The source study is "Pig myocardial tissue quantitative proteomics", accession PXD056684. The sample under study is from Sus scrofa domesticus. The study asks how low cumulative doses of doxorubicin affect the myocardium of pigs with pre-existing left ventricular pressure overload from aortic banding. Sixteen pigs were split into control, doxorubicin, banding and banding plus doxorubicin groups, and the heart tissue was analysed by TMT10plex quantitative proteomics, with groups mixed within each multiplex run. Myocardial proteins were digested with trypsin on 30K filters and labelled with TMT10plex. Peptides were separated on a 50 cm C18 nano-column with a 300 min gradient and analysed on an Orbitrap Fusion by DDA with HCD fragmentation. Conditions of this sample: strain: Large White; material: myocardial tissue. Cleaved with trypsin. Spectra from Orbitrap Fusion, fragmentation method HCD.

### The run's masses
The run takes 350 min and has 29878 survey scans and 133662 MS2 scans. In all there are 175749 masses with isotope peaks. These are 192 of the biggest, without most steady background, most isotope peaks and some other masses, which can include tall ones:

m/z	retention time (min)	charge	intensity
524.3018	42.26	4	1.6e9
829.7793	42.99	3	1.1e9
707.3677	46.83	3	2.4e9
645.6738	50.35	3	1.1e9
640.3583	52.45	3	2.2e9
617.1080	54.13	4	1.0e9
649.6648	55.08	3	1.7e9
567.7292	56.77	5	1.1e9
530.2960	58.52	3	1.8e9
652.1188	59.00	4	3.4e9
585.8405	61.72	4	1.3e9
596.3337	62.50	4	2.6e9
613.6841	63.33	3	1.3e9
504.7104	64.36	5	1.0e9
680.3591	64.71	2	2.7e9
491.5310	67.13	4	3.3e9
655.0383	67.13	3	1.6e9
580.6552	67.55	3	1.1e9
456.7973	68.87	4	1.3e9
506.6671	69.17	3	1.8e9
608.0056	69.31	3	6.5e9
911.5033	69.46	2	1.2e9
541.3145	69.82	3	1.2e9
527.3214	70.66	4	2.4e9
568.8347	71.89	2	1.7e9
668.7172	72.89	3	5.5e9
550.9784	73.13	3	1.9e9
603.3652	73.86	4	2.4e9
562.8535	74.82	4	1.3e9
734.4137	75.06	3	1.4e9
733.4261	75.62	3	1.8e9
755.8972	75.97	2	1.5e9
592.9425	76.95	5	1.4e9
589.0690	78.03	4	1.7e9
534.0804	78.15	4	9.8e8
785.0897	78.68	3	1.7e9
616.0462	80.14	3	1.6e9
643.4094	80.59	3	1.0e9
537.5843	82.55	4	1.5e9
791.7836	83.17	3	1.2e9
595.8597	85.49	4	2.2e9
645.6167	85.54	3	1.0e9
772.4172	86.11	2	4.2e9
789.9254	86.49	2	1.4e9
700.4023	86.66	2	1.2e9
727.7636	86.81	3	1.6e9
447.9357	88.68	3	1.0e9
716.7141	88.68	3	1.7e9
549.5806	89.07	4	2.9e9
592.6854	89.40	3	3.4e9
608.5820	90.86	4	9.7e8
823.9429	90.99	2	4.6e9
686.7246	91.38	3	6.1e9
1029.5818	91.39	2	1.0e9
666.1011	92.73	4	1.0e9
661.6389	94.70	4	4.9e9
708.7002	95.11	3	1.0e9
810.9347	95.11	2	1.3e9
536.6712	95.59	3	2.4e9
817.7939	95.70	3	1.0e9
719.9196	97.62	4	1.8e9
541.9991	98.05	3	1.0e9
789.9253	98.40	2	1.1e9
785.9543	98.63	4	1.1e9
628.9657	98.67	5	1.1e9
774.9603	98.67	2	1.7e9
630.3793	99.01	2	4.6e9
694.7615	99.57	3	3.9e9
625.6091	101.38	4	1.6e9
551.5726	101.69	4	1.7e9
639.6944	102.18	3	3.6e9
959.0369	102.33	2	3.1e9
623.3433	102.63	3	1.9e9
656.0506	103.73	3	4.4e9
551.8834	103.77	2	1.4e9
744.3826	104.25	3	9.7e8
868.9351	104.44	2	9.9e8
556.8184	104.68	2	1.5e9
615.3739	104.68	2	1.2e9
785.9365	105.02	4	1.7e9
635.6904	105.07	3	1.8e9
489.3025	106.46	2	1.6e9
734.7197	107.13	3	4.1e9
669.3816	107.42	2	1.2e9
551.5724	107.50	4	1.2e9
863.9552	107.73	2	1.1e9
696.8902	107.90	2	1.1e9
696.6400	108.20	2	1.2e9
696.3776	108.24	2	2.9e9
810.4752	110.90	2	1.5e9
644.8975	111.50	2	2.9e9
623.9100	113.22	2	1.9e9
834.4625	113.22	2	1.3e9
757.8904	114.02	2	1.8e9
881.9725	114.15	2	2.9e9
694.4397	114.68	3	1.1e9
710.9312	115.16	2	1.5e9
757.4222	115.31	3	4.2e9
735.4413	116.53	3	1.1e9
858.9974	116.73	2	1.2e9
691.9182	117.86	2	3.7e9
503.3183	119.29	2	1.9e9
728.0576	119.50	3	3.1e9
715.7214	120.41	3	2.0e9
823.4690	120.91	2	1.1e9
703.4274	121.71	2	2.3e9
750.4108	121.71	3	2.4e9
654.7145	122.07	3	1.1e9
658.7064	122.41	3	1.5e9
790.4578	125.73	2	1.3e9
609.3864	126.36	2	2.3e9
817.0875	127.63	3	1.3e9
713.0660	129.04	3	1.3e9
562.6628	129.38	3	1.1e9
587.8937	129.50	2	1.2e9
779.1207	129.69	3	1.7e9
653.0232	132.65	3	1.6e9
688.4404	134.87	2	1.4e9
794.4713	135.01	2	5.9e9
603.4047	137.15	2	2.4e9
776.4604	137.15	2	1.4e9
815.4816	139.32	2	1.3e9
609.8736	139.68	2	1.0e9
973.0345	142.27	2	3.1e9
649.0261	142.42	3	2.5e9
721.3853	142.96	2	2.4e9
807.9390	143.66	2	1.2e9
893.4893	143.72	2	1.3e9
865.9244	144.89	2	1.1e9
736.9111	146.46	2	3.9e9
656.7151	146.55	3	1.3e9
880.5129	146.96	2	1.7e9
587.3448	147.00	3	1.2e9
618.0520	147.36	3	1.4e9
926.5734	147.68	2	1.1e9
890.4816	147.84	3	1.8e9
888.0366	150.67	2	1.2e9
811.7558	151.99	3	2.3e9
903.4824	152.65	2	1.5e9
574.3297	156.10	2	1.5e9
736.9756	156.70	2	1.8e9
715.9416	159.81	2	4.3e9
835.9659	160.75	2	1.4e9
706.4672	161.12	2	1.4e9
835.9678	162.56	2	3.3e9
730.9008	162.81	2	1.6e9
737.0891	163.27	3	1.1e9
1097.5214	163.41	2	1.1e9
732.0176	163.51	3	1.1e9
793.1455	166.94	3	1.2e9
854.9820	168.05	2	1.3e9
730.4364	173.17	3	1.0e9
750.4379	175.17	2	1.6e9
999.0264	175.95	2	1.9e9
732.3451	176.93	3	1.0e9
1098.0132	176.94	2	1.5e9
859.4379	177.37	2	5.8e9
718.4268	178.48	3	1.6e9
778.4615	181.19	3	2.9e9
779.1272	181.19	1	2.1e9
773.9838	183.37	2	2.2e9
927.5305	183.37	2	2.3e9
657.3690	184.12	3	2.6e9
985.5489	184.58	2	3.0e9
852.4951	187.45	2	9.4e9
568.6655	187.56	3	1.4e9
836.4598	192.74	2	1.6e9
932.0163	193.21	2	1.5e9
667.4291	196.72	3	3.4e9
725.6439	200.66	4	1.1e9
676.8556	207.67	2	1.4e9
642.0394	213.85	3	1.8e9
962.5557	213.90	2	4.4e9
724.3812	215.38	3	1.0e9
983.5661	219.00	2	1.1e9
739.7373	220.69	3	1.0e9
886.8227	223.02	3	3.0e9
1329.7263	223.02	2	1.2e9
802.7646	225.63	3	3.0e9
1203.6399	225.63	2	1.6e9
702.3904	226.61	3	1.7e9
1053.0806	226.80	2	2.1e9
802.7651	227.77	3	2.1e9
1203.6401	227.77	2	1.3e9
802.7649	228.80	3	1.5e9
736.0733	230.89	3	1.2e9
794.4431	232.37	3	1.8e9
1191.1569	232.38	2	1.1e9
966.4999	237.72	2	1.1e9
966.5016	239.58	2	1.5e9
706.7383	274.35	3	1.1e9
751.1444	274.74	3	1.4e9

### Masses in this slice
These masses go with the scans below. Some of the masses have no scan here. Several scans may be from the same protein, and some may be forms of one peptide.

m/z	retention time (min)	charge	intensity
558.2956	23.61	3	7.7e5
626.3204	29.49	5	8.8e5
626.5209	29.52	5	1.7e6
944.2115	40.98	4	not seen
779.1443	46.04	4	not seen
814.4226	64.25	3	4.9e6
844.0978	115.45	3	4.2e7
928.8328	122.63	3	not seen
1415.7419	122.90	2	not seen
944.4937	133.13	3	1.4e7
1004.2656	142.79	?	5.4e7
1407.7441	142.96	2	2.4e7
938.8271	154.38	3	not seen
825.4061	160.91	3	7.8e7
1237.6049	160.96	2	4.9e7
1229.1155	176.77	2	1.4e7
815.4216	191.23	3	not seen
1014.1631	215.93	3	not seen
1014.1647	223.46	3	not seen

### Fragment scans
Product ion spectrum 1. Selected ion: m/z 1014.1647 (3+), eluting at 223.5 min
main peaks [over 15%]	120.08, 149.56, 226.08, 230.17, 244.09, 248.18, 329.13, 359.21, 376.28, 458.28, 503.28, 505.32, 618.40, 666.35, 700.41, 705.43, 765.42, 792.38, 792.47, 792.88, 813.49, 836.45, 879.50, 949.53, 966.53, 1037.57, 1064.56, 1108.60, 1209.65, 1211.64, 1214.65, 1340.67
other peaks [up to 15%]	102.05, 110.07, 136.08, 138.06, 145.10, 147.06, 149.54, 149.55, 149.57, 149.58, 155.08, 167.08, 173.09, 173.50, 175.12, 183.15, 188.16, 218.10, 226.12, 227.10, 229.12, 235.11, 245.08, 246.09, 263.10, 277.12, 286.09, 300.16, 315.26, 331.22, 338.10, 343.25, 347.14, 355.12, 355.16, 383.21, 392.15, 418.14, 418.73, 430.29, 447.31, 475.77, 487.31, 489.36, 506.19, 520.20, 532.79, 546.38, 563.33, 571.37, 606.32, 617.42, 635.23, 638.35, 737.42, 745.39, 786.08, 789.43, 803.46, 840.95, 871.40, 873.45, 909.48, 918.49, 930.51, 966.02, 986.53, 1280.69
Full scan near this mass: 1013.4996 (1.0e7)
Peptide candidates: no confident match

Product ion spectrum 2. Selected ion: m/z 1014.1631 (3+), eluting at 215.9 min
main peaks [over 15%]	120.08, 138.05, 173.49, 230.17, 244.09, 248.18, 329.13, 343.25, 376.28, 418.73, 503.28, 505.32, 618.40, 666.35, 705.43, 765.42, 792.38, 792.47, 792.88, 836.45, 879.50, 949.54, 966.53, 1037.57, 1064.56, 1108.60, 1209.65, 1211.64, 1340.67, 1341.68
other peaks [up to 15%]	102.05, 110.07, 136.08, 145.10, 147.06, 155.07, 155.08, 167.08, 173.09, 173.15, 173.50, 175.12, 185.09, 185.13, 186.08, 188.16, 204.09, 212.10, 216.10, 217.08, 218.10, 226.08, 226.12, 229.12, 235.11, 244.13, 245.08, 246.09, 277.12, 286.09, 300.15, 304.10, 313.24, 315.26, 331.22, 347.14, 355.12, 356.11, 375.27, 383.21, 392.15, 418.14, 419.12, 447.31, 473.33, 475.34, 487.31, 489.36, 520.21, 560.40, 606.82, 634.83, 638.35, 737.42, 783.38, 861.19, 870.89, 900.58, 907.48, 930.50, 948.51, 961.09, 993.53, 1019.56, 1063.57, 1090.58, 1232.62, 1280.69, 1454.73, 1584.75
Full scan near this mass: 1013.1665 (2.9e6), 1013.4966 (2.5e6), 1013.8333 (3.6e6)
Peptide candidates: no peptide assigned

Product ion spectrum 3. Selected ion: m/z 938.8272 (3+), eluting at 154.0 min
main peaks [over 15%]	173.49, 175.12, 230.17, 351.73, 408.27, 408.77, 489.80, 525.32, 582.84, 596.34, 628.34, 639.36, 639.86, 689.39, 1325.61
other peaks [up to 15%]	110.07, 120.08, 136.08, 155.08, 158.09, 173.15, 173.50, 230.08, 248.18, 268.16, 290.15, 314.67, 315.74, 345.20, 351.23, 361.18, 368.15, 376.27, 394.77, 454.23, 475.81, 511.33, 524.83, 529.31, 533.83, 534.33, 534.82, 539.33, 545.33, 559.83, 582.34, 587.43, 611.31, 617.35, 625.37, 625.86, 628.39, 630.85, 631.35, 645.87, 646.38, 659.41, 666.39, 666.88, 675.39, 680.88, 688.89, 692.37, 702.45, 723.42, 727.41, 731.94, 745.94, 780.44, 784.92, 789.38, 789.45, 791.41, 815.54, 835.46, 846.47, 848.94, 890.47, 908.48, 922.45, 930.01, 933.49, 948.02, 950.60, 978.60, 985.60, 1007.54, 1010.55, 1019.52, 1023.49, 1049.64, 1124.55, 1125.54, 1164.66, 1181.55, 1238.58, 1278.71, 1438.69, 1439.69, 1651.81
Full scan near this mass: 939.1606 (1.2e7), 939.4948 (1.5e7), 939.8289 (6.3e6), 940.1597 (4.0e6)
Peptide candidates:
1. [TMT6plex]-K[TMT6plex]DLYANNVLSGGTTMYPGIADR [0.90]
From: a variant or close relative of Actin, alpha skeletal muscle (ACTA1, P68137)
Fragment matches: 136.08 -> imm(Y) | 158.09 -> y1-NH3 | 175.12 -> y1 | 230.17 -> whole tag | 268.16 -> int. PGI | 290.15 -> y2 | 314.67 -> y6²⁺ | 351.73 -> b2²⁺ | 361.18 -> y3 | 408.27 -> b3²⁺ | 454.23 -> int. PGIAD | 489.80 -> b4²⁺ | 525.32 -> b5²⁺ | 582.34 -> b6²⁺ | 587.43 -> b1 | 611.31 -> y6-NH3 | 628.34 -> y6 | 630.85 -> b7-NH3²⁺ | 639.36 -> b7²⁺ | 688.89 -> b8²⁺ | 702.45 -> b2 | 780.44 -> b10-NH3²⁺ | 791.41 -> y7 | 815.54 -> b3 | 922.45 -> y8 | 950.60 -> a4 | 978.60 -> b4 | 1023.49 -> y9 | 1049.64 -> b5 | 1181.55 -> y11 | 1238.58 -> y12 | 1325.61 -> y13 | 1438.69 -> y14 | 1439.69 -> y14+i | 1651.81 -> y16

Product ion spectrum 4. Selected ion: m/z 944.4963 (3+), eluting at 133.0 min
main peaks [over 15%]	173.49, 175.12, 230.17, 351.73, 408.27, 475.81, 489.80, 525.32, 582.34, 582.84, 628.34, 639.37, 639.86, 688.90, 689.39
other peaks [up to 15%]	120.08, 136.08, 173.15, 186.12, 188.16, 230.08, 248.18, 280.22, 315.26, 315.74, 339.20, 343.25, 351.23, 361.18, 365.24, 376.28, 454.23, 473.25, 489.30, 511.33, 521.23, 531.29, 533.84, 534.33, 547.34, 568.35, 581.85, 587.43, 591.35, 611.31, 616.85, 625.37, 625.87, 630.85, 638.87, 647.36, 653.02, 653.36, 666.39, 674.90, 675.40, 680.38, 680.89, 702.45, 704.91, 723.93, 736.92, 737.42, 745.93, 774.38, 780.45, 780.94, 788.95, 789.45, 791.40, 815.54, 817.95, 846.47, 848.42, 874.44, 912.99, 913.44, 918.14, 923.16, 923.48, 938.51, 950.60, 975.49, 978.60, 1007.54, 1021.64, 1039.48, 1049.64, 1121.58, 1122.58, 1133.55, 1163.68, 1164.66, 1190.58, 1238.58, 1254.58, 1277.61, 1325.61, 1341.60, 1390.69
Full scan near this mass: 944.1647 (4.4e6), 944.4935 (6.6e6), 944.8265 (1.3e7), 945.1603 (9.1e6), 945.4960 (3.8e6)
Compared with scan 3, this peptide measures about 17.01 Da heavier. The peaks in common include scan 3's b4, b4²⁺, b5, b5²⁺, y1, y3, y6 and y7.
Peptide candidates:
1. [TMT6plex]-K[TMT6plex]DLYAN[Deamidated]NVLSGGTTM[Oxidation]YPGIADR [0.60]
2. [TMT6plex]-K[TMT6plex]DLYANN[Deamidated]VLSGGTTM[Oxidation]YPGIADR [0.35]
From: a variant or close relative of Actin, alpha skeletal muscle (ACTA1, P68137)
Fragment matches (best match): 136.08 -> imm(Y) | 175.12 -> y1 | 230.08 -> int. N[Deamidated]N | 230.17 -> whole tag | 339.20 -> int. PGIA | 351.73 -> b2²⁺ | 361.18 -> y3 | 408.27 -> b3²⁺ | 454.23 -> int. PGIAD | 489.80 -> b4²⁺ | 525.32 -> b5²⁺ | 531.29 -> y5 | 582.84 -> b6²⁺ | 587.43 -> b1 | 611.31 -> y6-NH3 | 628.34 -> y6 | 630.85 -> b7-H2O²⁺ | 639.86 -> b7²⁺ | 680.38 -> b8-H2O²⁺ | 680.89 -> b8-NH3²⁺ | 689.39 -> b8²⁺ | 702.45 -> b2 | 737.42 -> b9-NH3²⁺ | 745.93 -> b9²⁺ | 774.38 -> y7-NH3 | 780.45 -> b10-H2O²⁺ | 780.94 -> b10-NH3²⁺ | 789.45 -> b10²⁺ | 791.40 -> y7 | 815.54 -> b3 | 846.47 -> b12²⁺ | 874.44 -> y8-CH4SO | 923.16 -> parent-CH4SO³⁺ | 938.51 -> b14-H2O²⁺ | 950.60 -> a4 | 975.49 -> y9-CH4SO | 978.60 -> b4 | 1021.64 -> a5 | 1039.48 -> y9 | 1049.64 -> b5 | 1133.55 -> y11-CH4SO | 1164.66 -> b6 | 1190.58 -> y12-CH4SO | 1254.58 -> y12 | 1277.61 -> y13-CH4SO | 1341.60 -> y13 | 1390.69 -> y14-CH4SO

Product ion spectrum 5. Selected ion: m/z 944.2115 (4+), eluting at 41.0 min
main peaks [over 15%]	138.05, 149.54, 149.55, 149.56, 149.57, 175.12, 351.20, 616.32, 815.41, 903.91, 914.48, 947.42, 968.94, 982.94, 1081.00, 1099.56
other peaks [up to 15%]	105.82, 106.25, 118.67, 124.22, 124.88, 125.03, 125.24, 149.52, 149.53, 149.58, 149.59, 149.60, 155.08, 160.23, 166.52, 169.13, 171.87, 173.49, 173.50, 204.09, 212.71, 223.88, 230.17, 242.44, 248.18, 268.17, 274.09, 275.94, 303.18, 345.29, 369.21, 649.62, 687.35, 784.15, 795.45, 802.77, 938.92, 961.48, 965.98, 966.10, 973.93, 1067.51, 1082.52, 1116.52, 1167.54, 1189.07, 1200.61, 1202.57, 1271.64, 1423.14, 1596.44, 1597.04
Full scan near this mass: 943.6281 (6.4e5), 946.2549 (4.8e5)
Peptide candidates:
1. [TMT6plex]-GGAGGSPGSSSGSGSSREDSAPVATAVATGQVQQQQQR [0.90]
From: Protein phosphatase 1 regulatory subunit 14 (PPP1R14C, A0A5G2RL03)
Fragment matches: 175.12 -> y1 | 230.17 -> whole tag | 268.17 -> int. APV | 303.18 -> y2 | 369.21 -> int. PVAT | 616.32 -> b6 | 687.35 -> y5 | 815.41 -> y6 | 903.91 -> b19²⁺ | 914.48 -> y7 | 947.42 -> b20²⁺ | 973.93 -> b21-H2O²⁺ | 982.94 -> b21²⁺ | 1081.00 -> b23²⁺ | 1082.52 -> y33³⁺ | 1099.56 -> y9 | 1116.52 -> b24²⁺ | 1200.61 -> y10 | 1202.57 -> b26²⁺ | 1271.64 -> y11

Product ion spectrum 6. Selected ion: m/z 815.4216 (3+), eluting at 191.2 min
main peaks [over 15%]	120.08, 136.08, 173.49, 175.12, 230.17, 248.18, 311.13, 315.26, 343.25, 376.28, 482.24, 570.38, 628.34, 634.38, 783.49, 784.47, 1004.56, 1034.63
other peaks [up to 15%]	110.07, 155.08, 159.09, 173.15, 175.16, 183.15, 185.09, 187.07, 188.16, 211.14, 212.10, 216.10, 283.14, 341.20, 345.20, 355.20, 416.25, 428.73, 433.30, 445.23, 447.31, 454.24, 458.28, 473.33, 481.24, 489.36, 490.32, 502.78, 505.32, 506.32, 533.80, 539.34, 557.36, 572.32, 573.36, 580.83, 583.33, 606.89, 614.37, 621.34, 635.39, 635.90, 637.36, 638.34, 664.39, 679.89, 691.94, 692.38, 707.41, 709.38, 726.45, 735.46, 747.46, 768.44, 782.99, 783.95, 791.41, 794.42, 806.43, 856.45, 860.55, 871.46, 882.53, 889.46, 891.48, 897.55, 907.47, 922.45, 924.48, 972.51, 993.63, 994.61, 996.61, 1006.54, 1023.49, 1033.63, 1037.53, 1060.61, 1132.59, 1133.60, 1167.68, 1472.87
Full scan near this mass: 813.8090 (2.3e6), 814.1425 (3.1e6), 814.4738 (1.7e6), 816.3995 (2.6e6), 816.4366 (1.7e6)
Peptide candidates:
1. [TMT6plex]-DLYANTVLSGGTTMYPGIADR [0.90]
From: Actin, cytoplasmic 1 (ACTB, Q6QAQ1)
Fragment matches: 136.08 -> imm(Y) | 175.12 -> y1 | 230.17 -> whole tag | 345.20 -> b1 | 458.28 -> b2 | 621.34 -> b3 | 628.34 -> y6 | 664.39 -> a4 | 692.38 -> b4 | 791.41 -> y7 | 806.43 -> b5 | 889.46 -> b6-H2O | 907.47 -> b6 | 922.45 -> y8 | 1006.54 -> b7 | 1023.49 -> y9

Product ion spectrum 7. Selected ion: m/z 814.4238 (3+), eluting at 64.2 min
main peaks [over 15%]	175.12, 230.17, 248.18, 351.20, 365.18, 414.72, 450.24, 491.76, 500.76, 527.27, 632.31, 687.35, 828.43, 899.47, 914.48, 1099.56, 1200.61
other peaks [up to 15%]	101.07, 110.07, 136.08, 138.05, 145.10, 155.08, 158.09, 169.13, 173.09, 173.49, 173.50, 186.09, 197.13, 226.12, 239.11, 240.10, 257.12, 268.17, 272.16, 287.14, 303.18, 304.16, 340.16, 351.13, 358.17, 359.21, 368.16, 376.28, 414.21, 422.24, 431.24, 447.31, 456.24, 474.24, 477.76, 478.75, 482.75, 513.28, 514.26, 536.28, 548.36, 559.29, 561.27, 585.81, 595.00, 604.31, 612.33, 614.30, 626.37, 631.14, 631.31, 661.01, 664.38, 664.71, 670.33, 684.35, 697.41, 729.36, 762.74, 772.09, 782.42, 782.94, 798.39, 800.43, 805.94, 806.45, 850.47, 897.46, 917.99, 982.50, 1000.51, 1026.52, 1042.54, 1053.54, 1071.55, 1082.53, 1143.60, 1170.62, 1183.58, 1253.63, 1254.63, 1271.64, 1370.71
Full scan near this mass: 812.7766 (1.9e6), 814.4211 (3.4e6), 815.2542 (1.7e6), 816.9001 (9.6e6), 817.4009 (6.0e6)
Relative to scan 5, this peptide measures about 1332.57 Da lighter. The peaks in common include scan 5's y1, y2, y5, y7, y9, y10 and y11.
Peptide candidates:
1. [TMT6plex]-EDSAPVATAVATGQVQQQQQR [0.99]
From: Protein phosphatase 1 regulatory subunit 14 (PPP1R14C, A0A5G2RL03)
Fragment matches: 101.07 -> imm(Q) | 145.10 -> int. AT-CO | 155.08 -> int. AT-H2O | 158.09 -> y1-NH3 | 169.13 -> int. PV-CO | 173.09 -> int. AT | 175.12 -> y1 | 186.09 -> int. GQ | 197.13 -> int. PV | 230.17 -> whole tag | 257.12 -> int. QQ | 268.17 -> int. APV | 272.16 -> int. VAT | 287.14 -> int. TGQ | 303.18 -> y2 | 358.17 -> int. ATGQ | 359.21 -> b1 | 414.21 -> y3-NH3 | 431.24 -> y3 | 474.24 -> b2 | 559.29 -> y4 | 561.27 -> b3 | 604.31 -> a4 | 614.30 -> b4-H2O | 632.31 -> b4 | 670.33 -> y5-NH3 | 687.35 -> y5 | 729.36 -> b5 | 798.39 -> y6-NH3 | 800.43 -> a6 | 828.43 -> b6 | 897.46 -> y7-NH3 | 899.47 -> b7 | 914.48 -> y7 | 982.50 -> b8-H2O | 1000.51 -> b8 | 1042.54 -> y8 | 1053.54 -> b9-H2O | 1071.55 -> b9 | 1082.53 -> y9-NH3 | 1099.56 -> y9 | 1170.62 -> b10 | 1183.58 -> y10-NH3 | 1200.61 -> y10 | 1253.63 -> y11-H2O | 1254.63 -> y11-NH3 | 1271.64 -> y11 | 1370.71 -> y12

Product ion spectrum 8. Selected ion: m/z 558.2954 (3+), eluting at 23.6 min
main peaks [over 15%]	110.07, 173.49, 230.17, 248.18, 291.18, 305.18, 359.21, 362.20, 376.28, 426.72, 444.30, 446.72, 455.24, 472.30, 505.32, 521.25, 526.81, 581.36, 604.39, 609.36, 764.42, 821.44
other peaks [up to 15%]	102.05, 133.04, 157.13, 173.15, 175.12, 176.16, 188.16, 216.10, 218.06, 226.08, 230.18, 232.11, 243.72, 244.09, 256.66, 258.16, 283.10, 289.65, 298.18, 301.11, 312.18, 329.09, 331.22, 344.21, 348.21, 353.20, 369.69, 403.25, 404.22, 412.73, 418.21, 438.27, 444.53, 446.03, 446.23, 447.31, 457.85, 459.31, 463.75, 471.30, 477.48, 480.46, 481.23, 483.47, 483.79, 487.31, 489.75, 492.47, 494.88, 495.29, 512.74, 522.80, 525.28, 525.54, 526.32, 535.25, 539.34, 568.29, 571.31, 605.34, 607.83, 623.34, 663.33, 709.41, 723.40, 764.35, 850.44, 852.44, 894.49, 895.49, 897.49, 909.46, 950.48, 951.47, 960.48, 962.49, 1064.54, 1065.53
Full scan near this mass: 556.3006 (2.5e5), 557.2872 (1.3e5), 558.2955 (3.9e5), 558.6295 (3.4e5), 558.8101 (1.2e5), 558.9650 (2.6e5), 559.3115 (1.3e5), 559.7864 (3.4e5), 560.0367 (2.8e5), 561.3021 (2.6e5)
Peptide candidates:
1. [TMT6plex]-EIHNEGC[Carbamidomethyl]VEK[TMT6plex] [0.99]
From: Tetraspanin (CD63, A0A0B8RZP2)
Fragment matches: 102.05 -> imm(E) | 110.07 -> imm(H) | 133.04 -> imm(C(cam)) | 216.10 -> int. NE-CO | 218.06 -> int. GC[Carbamidomethyl] | 226.08 -> int. NE-H2O | 230.17 -> whole tag | 244.09 -> int. NE | 283.10 -> int. NEG-H2O | 301.11 -> int. NEG | 305.18 -> b3²⁺ | 331.22 -> a1 | 353.20 -> b4-H2O²⁺ | 359.21 -> b1 | 362.20 -> b4²⁺ | 376.28 -> y1 | 418.21 -> b5-NH3²⁺ | 426.72 -> b5²⁺ | 444.30 -> a2 | 446.23 -> b6-H2O²⁺ | 446.72 -> b6-NH3²⁺ | 455.24 -> b6²⁺ | 472.30 -> b2 | 487.31 -> y2-H2O | 505.32 -> y2 | 535.25 -> b7²⁺ | 581.36 -> a3 | 604.39 -> y3 | 609.36 -> b3 | 723.40 -> b4 | 764.42 -> y4 | 821.44 -> y5 | 852.44 -> b5 | 909.46 -> b6 | 950.48 -> y6

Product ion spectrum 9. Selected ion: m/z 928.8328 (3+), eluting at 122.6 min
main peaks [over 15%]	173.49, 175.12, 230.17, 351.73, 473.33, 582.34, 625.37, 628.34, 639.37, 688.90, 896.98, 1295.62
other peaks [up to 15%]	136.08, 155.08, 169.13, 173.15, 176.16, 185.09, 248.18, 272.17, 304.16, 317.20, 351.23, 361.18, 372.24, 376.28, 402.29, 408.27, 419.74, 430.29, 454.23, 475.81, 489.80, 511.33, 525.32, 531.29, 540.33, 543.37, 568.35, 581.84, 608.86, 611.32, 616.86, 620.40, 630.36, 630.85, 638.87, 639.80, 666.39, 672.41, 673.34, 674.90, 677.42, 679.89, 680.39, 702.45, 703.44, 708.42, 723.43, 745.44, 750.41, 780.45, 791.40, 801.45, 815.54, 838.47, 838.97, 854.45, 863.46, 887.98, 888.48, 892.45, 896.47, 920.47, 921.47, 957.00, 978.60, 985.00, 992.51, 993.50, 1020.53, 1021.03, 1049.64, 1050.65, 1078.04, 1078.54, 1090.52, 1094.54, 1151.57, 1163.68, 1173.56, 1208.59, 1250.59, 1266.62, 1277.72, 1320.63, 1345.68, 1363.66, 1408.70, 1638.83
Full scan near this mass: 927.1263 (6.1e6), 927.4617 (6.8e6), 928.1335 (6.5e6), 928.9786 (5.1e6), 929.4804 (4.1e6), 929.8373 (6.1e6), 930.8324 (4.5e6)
Peptide candidates:
1. [TMT6plex]-K[TMT6plex]DLYGN[Deamidated]IVLSGGTTMFPGIGER [0.55]
From: a variant or close relative of Actin, alpha skeletal muscle (ACTA1, P68137), if the peptide is right
Fragment matches: 136.08 -> imm(Y) | 175.12 -> y1 | 230.17 -> whole tag | 304.16 -> y2 | 351.73 -> b2²⁺ | 361.18 -> y3 | 408.27 -> b3²⁺ | 489.80 -> b4²⁺ | 531.29 -> y5 | 611.32 -> y6-NH3 | 628.34 -> y6 | 702.45 -> b2 | 815.54 -> b3 | 978.60 -> b4

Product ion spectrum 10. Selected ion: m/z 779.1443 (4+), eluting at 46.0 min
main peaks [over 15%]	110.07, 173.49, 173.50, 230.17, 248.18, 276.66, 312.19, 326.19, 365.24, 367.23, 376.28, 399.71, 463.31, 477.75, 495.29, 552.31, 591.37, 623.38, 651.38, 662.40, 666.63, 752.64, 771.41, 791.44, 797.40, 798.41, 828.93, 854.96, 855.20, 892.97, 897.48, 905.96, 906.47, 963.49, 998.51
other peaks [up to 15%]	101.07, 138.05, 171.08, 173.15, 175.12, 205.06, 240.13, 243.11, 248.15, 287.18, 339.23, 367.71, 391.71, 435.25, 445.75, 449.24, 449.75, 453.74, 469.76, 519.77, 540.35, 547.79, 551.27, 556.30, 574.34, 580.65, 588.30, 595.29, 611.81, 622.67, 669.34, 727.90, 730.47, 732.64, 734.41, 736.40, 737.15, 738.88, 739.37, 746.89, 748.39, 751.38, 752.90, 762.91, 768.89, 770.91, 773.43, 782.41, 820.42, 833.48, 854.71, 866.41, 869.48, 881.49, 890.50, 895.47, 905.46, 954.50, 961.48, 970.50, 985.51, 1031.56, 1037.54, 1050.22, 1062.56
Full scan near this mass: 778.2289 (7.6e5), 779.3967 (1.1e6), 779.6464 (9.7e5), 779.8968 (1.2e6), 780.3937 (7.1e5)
Peptide candidates:
1. [TMT6plex]-HQGVMVGMGQK[TMT6plex]DC[Carbamidomethyl]YVGDEAQSK[TMT6plex] at M+2 [0.90]
2. [TMT6plex]-HQGVMVGMGQ[Deamidated]K[TMT6plex]DC[Carbamidomethyl]YVGDEAQSK[TMT6plex] at M+1 [0.10]
From: a variant or close relative of Actin, alpha skeletal muscle (ACTA1, P68137)
Fragment matches (best match): 101.07 -> imm(Q) | 110.07 -> imm(H) | 230.17 -> whole tag | 248.15 -> b2²⁺ | 276.66 -> b3²⁺ | 287.18 -> y3-H2O²⁺ | 326.19 -> b4²⁺ | 339.23 -> a1 | 367.23 -> b1 | 376.28 -> y1 | 391.71 -> b5²⁺ | 453.74 -> y6²⁺ | 463.31 -> y2 | 469.76 -> b7²⁺ | 495.29 -> b2 | 552.31 -> b3 | 574.34 -> y3-NH3 | 591.37 -> y3 | 623.38 -> a4 | 651.38 -> b4 | 662.40 -> y4 | 773.43 -> y5-H2O | 782.41 -> b5 | 791.44 -> y5 | 854.96 -> b12-H2O²⁺ | 881.49 -> b6 | 906.47 -> y6 | 963.49 -> y7 | 1062.56 -> y8

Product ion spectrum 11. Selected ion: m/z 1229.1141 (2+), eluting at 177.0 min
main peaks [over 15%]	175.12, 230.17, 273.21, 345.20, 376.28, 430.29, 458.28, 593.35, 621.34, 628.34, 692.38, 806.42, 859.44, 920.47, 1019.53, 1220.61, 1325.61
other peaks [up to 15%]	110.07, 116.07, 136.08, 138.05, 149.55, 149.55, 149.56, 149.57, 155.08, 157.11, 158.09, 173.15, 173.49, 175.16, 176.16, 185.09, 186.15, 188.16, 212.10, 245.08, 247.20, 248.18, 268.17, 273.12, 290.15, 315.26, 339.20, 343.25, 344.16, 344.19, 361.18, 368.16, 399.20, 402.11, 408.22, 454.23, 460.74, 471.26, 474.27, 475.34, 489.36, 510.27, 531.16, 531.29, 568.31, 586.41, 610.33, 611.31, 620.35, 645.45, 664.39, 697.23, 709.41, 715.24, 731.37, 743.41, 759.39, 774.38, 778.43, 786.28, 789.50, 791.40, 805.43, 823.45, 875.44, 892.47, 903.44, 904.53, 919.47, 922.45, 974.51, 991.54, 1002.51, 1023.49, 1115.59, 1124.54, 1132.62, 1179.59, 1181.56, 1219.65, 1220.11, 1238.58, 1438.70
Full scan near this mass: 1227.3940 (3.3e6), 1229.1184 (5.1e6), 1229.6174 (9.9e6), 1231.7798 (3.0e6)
Compared with scan 3, this peptide measures about 357.25 Da lighter. The peaks in common include that scan's y6, y7, y8, y9, y11, y12, y13 and y14. Shifted by that mass: scan 3's b3 to 458.28 (b2 here), b4 to 621.34 (b3 here), b5 to 692.38 (b4 here).
Peptide candidates:
1. [TMT6plex]-DLYANNVLSGGTTMYPGIADR [0.99]
From: a variant or close relative of Actin, alpha skeletal muscle (ACTA1, P68137)
Fragment matches: 136.08 -> imm(Y) | 155.08 -> int. PG | 157.11 -> y1-H2O | 158.09 -> y1-NH3 | 175.12 -> y1 | 230.17 -> whole tag | 268.17 -> int. PGI | 273.12 -> y2-NH3 | 290.15 -> y2 | 339.20 -> int. PGIA | 344.16 -> y3-NH3 | 345.20 -> b1 | 361.18 -> y3 | 399.20 -> int. ANNV | 430.29 -> a2 | 454.23 -> int. PGIAD | 458.28 -> b2 | 474.27 -> y4 | 531.29 -> y5 | 593.35 -> a3 | 610.33 -> y6-H2O | 611.31 -> y6-NH3 | 621.34 -> b3 | 628.34 -> y6 | 664.39 -> a4 | 692.38 -> b4 | 774.38 -> y7-NH3 | 778.43 -> a5 | 791.40 -> y7 | 806.42 -> b5 | 892.47 -> a6 | 903.44 -> b6-NH3 | 920.47 -> b6 | 922.45 -> y8 | 991.54 -> a7 | 1002.51 -> b7-NH3 | 1019.53 -> b7 | 1023.49 -> y9 | 1115.59 -> b8-NH3 | 1124.54 -> y10 | 1132.62 -> b8 | 1181.56 -> y11 | 1219.65 -> b9 | 1220.11 -> parent-H2O²⁺ | 1220.61 -> parent-NH3²⁺ | 1238.58 -> y12 | 1325.61 -> y13 | 1438.70 -> y14

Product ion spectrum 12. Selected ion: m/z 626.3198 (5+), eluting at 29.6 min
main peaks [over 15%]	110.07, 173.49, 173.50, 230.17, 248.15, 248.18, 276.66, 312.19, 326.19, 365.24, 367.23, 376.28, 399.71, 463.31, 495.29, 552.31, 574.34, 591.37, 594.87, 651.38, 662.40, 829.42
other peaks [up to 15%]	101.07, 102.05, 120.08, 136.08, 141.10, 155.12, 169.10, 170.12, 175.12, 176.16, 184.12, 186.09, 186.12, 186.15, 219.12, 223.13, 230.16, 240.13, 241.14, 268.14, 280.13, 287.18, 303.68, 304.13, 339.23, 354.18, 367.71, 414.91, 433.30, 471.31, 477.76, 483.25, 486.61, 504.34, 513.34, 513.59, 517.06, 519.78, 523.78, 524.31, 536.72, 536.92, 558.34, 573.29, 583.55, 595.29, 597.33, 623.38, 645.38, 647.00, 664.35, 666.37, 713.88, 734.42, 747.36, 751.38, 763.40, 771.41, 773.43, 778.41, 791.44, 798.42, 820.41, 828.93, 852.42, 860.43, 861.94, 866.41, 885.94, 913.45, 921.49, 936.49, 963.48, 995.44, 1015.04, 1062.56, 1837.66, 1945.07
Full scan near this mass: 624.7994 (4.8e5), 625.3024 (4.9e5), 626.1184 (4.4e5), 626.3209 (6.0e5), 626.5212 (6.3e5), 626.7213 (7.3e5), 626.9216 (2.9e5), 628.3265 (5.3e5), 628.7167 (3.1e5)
Peptide candidates:
1. [TMT6plex]-HQGVM[Oxidation]VGMGQK[TMT6plex]DC[Carbamidomethyl]YVGDEAQSK[TMT6plex] [0.99]
From: a variant or close relative of Actin, alpha skeletal muscle (ACTA1, P68137)
Fragment matches: 101.07 -> imm(Q) | 102.05 -> imm(E) | 110.07 -> imm(H) | 136.08 -> imm(Y) | 184.12 -> b1²⁺ | 186.09 -> int. QG | 230.17 -> whole tag | 248.15 -> b2²⁺ | 268.14 -> b3-NH3²⁺ | 276.66 -> b3²⁺ | 287.18 -> y3-H2O²⁺ | 304.13 -> int. GVM[Oxidation] | 326.19 -> b4²⁺ | 339.23 -> a1 | 367.23 -> b1 | 376.28 -> y1 | 399.71 -> b5²⁺ | 463.31 -> y2 | 477.76 -> b7²⁺ | 495.29 -> b2 | 524.31 -> a3 | 552.31 -> b3 | 574.34 -> y3-NH3 | 591.37 -> y3 | 623.38 -> a4 | 645.38 -> y4-NH3 | 651.38 -> b4 | 662.40 -> y4 | 734.42 -> b5-CH4SO | 773.43 -> y5-H2O | 791.44 -> y5 | 798.42 -> b5 | 936.49 -> b7-H2O | 963.48 -> y7 | 1062.56 -> y8

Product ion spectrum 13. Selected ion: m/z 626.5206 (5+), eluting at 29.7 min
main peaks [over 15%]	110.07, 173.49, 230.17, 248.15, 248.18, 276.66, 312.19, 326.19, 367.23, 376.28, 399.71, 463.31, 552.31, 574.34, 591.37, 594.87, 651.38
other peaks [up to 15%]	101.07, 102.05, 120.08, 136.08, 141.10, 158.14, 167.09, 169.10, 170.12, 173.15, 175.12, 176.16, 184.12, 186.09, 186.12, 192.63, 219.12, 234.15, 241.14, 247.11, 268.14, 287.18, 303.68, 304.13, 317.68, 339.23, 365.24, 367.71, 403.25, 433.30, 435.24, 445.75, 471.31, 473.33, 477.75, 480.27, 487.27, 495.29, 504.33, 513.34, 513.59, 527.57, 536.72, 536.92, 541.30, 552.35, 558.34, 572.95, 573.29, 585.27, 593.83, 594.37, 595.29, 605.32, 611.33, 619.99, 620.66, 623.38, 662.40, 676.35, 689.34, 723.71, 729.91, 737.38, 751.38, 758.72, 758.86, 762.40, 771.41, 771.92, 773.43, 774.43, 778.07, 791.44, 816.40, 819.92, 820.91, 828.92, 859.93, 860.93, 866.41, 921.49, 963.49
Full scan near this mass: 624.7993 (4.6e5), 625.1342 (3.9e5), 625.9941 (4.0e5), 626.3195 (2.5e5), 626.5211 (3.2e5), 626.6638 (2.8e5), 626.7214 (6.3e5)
Peptide candidates:
1. [TMT6plex]-HQGVM[Oxidation]VGMGQK[TMT6plex]DC[Carbamidomethyl]YVGDEAQSK[TMT6plex] at M+1 [0.85]
From: a variant or close relative of Actin, alpha skeletal muscle (ACTA1, P68137)
Fragment matches: 101.07 -> imm(Q) | 102.05 -> imm(E) | 110.07 -> imm(H) | 136.08 -> imm(Y) | 184.12 -> b1²⁺ | 230.17 -> whole tag | 248.15 -> b2²⁺ | 268.14 -> b3-NH3²⁺ | 276.66 -> b3²⁺ | 287.18 -> y3-H2O²⁺ | 304.13 -> int. GVM[Oxidation] | 317.68 -> b4-NH3²⁺ | 326.19 -> b4²⁺ | 339.23 -> a1 | 367.23 -> b1 | 376.28 -> y1 | 399.71 -> b5²⁺ | 463.31 -> y2 | 477.75 -> b7²⁺ | 495.29 -> b2 | 552.31 -> b3 | 574.34 -> y3-NH3 | 591.37 -> y3 | 623.38 -> a4 | 651.38 -> b4 | 662.40 -> y4 | 689.34 -> b14³⁺ | 773.43 -> y5-H2O | 791.44 -> y5 | 963.49 -> y7

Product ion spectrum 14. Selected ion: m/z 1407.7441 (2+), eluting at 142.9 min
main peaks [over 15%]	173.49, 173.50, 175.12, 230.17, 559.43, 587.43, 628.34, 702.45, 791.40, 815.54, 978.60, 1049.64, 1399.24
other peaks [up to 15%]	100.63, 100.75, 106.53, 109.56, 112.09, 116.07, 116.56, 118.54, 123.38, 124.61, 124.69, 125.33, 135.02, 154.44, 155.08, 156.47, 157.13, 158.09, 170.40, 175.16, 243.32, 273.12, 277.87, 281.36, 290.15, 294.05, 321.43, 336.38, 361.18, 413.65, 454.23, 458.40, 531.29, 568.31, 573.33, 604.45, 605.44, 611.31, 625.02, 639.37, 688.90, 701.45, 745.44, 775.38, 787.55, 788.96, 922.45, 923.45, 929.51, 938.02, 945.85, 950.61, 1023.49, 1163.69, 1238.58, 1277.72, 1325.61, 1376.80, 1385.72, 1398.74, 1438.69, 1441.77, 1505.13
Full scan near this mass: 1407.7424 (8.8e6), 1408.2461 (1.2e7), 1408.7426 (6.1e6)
Same neutral mass as scan 3, at another charge, but 11 min earlier. The peaks in common include that scan's y3, y6, y7, y8, y9, y12, y13 and y14.
Peptide candidates:
1. [TMT6plex]-K[TMT6plex]DLYANNVLSGGTTMYPGIADR [0.99]
From: a variant or close relative of Actin, alpha skeletal muscle (ACTA1, P68137)
Fragment matches: 112.09 -> imm(R-NH3) | 155.08 -> int. PG | 158.09 -> y1-NH3 | 175.12 -> y1 | 230.17 -> whole tag | 273.12 -> y2-NH3 | 290.15 -> y2 | 361.18 -> y3 | 454.23 -> int. PGIAD | 531.29 -> y5 | 559.43 -> a1 | 587.43 -> b1 | 611.31 -> y6-NH3 | 628.34 -> y6 | 702.45 -> b2 | 787.55 -> a3 | 791.40 -> y7 | 815.54 -> b3 | 922.45 -> y8 | 938.02 -> b14-H2O²⁺ | 950.61 -> a4 | 978.60 -> b4 | 1023.49 -> y9 | 1049.64 -> b5 | 1163.69 -> b6 | 1238.58 -> y12 | 1277.72 -> b7 | 1325.61 -> y13 | 1376.80 -> b8 | 1398.74 -> parent-H2O²⁺ | 1399.24 -> parent-NH3²⁺ | 1438.69 -> y14

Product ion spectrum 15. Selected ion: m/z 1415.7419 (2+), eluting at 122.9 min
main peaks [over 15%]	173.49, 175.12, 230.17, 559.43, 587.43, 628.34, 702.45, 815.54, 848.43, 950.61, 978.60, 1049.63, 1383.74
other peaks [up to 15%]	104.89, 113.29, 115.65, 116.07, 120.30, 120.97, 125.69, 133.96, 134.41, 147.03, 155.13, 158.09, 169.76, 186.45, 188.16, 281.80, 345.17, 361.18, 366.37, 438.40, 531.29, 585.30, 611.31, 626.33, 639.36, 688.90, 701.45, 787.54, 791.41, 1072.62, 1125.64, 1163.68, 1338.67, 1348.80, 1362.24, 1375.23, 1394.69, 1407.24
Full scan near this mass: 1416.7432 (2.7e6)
Relative to scan 14, the neutral mass is about 16.00 Da heavier. Shared peaks include scan 14's b4, b5, b6, y1, y3, y5, y6 and y7.
Peptide candidates:
1. [TMT6plex]-K[TMT6plex]DLYANNVLSGGTTM[Oxidation]YPGIADR [0.99]
From: a variant or close relative of Actin, alpha skeletal muscle (ACTA1, P68137)
Fragment matches: 158.09 -> y1-NH3 | 175.12 -> y1 | 230.17 -> whole tag | 361.18 -> y3 | 531.29 -> y5 | 559.43 -> a1 | 587.43 -> b1 | 611.31 -> y6-NH3 | 628.34 -> y6 | 702.45 -> b2 | 787.54 -> a3 | 791.41 -> y7 | 815.54 -> b3 | 950.61 -> a4 | 978.60 -> b4 | 1049.63 -> b5 | 1163.68 -> b6 | 1383.74 -> parent-CH4SO²⁺ | 1407.24 -> parent-NH3²⁺

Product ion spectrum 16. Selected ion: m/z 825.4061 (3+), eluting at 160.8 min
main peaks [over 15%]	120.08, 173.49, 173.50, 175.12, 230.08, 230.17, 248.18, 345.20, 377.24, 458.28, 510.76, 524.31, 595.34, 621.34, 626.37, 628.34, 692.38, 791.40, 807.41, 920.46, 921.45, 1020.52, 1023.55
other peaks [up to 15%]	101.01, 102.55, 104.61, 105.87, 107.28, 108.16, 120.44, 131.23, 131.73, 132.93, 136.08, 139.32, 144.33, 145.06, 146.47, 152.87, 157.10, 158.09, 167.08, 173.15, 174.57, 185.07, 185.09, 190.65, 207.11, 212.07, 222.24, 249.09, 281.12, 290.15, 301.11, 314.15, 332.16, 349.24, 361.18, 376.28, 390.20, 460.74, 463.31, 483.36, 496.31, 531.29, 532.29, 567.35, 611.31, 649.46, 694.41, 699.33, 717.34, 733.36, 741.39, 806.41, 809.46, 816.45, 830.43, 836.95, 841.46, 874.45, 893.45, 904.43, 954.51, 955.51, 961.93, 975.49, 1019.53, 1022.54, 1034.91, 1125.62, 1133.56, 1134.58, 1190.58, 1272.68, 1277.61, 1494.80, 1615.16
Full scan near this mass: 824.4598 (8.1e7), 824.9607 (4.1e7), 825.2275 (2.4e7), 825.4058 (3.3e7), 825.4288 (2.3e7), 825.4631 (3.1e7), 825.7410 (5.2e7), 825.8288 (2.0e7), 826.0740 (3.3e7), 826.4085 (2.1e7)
Compared with scan 11, the neutral mass is about 16.98 Da heavier. The peaks in common include that scan's b3, b4, y1, y2, y3, y5, y6 and y7.
Peptide candidates:
1. [TMT6plex]-DLYAN[Deamidated]NVLSGGTTM[Oxidation]YPGIADR [0.90]
2. [TMT6plex]-DLYANN[Deamidated]VLSGGTTM[Oxidation]YPGIADR [0.10]
From: a variant or close relative of Actin, alpha skeletal muscle (ACTA1, P68137)
Fragment matches (best match): 136.08 -> imm(Y) | 158.09 -> y1-NH3 | 175.12 -> y1 | 230.17 -> whole tag | 290.15 -> y2 | 301.11 -> int. AN[Deamidated]N | 345.20 -> b1 | 361.18 -> y3 | 458.28 -> b2 | 531.29 -> y5 | 611.31 -> y6-NH3 | 621.34 -> b3 | 628.34 -> y6 | 692.38 -> b4 | 791.40 -> y7 | 807.41 -> b5 | 904.43 -> b6-NH3 | 921.45 -> b6 | 975.49 -> y9-CH4SO | 1020.52 -> b7 | 1133.56 -> y11-CH4SO | 1190.58 -> y12-CH4SO | 1277.61 -> y13-CH4SO

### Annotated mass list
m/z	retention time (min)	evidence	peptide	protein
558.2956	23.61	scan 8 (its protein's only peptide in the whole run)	[TMT6plex]-EIHNEGC[Carbamidomethyl]VEK[TMT6plex]	CD63 (rests on one peptide)
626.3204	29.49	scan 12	[TMT6plex]-HQGVM[Oxidation]VGMGQK[TMT6plex]DC[Carbamidomethyl]YVGDEAQSK[TMT6plex]	a variant or close relative of ACTA1
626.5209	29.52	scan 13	[TMT6plex]-HQGVM[Oxidation]VGMGQK[TMT6plex]DC[Carbamidomethyl]YVGDEAQSK[TMT6plex] at M+1	a variant or close relative of ACTA1
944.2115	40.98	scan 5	[TMT6plex]-GGAGGSPGSSSGSGSSREDSAPVATAVATGQVQQQQQR	PPP1R14C
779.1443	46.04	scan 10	[TMT6plex]-HQGVMVGMGQK[TMT6plex]DC[Carbamidomethyl]YVGDEAQSK[TMT6plex] at M+2	a variant or close relative of ACTA1
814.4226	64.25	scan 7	[TMT6plex]-EDSAPVATAVATGQVQQQQQR	PPP1R14C
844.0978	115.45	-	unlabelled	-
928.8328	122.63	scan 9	[TMT6plex]-K[TMT6plex]DLYGN[Deamidated]IVLSGGTTMFPGIGER (uncertain)	a variant or close relative of ACTA1, if the peptide is right
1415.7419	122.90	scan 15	[TMT6plex]-K[TMT6plex]DLYANNVLSGGTTM[Oxidation]YPGIADR	a variant or close relative of ACTA1
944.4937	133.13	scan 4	[TMT6plex]-K[TMT6plex]DLYAN[Deamidated]NVLSGGTTM[Oxidation]YPGIADR (site uncertain)	a variant or close relative of ACTA1
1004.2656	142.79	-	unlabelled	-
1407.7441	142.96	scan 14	[TMT6plex]-K[TMT6plex]DLYANNVLSGGTTMYPGIADR	a variant or close relative of ACTA1
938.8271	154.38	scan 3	[TMT6plex]-K[TMT6plex]DLYANNVLSGGTTMYPGIADR	a variant or close relative of ACTA1
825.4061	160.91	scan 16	[TMT6plex]-DLYAN[Deamidated]NVLSGGTTM[Oxidation]YPGIADR (site uncertain)	a variant or close relative of ACTA1
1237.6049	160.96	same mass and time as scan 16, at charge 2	[TMT6plex]-DLYAN[Deamidated]NVLSGGTTM[Oxidation]YPGIADR (site uncertain)	a variant or close relative of ACTA1
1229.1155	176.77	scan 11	[TMT6plex]-DLYANNVLSGGTTMYPGIADR	a variant or close relative of ACTA1
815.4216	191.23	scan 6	[TMT6plex]-DLYANTVLSGGTTMYPGIADR	ACTB
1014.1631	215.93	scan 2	unlabelled	-
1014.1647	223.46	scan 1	unlabelled	-

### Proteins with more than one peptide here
- Scans 3, 4, 10, 11, 12, 13, 14, 15 and 16: 3 peptides of Actin, alpha skeletal muscle (ACTA1, P68137) or of its close relatives. Scan 9 may belong here too.
- Scans 5 and 7: 2 peptides of Protein phosphatase 1 regulatory subunit 14 (PPP1R14C, A0A5G2RL03). These scans cover residues 28-65 of its 165 residues.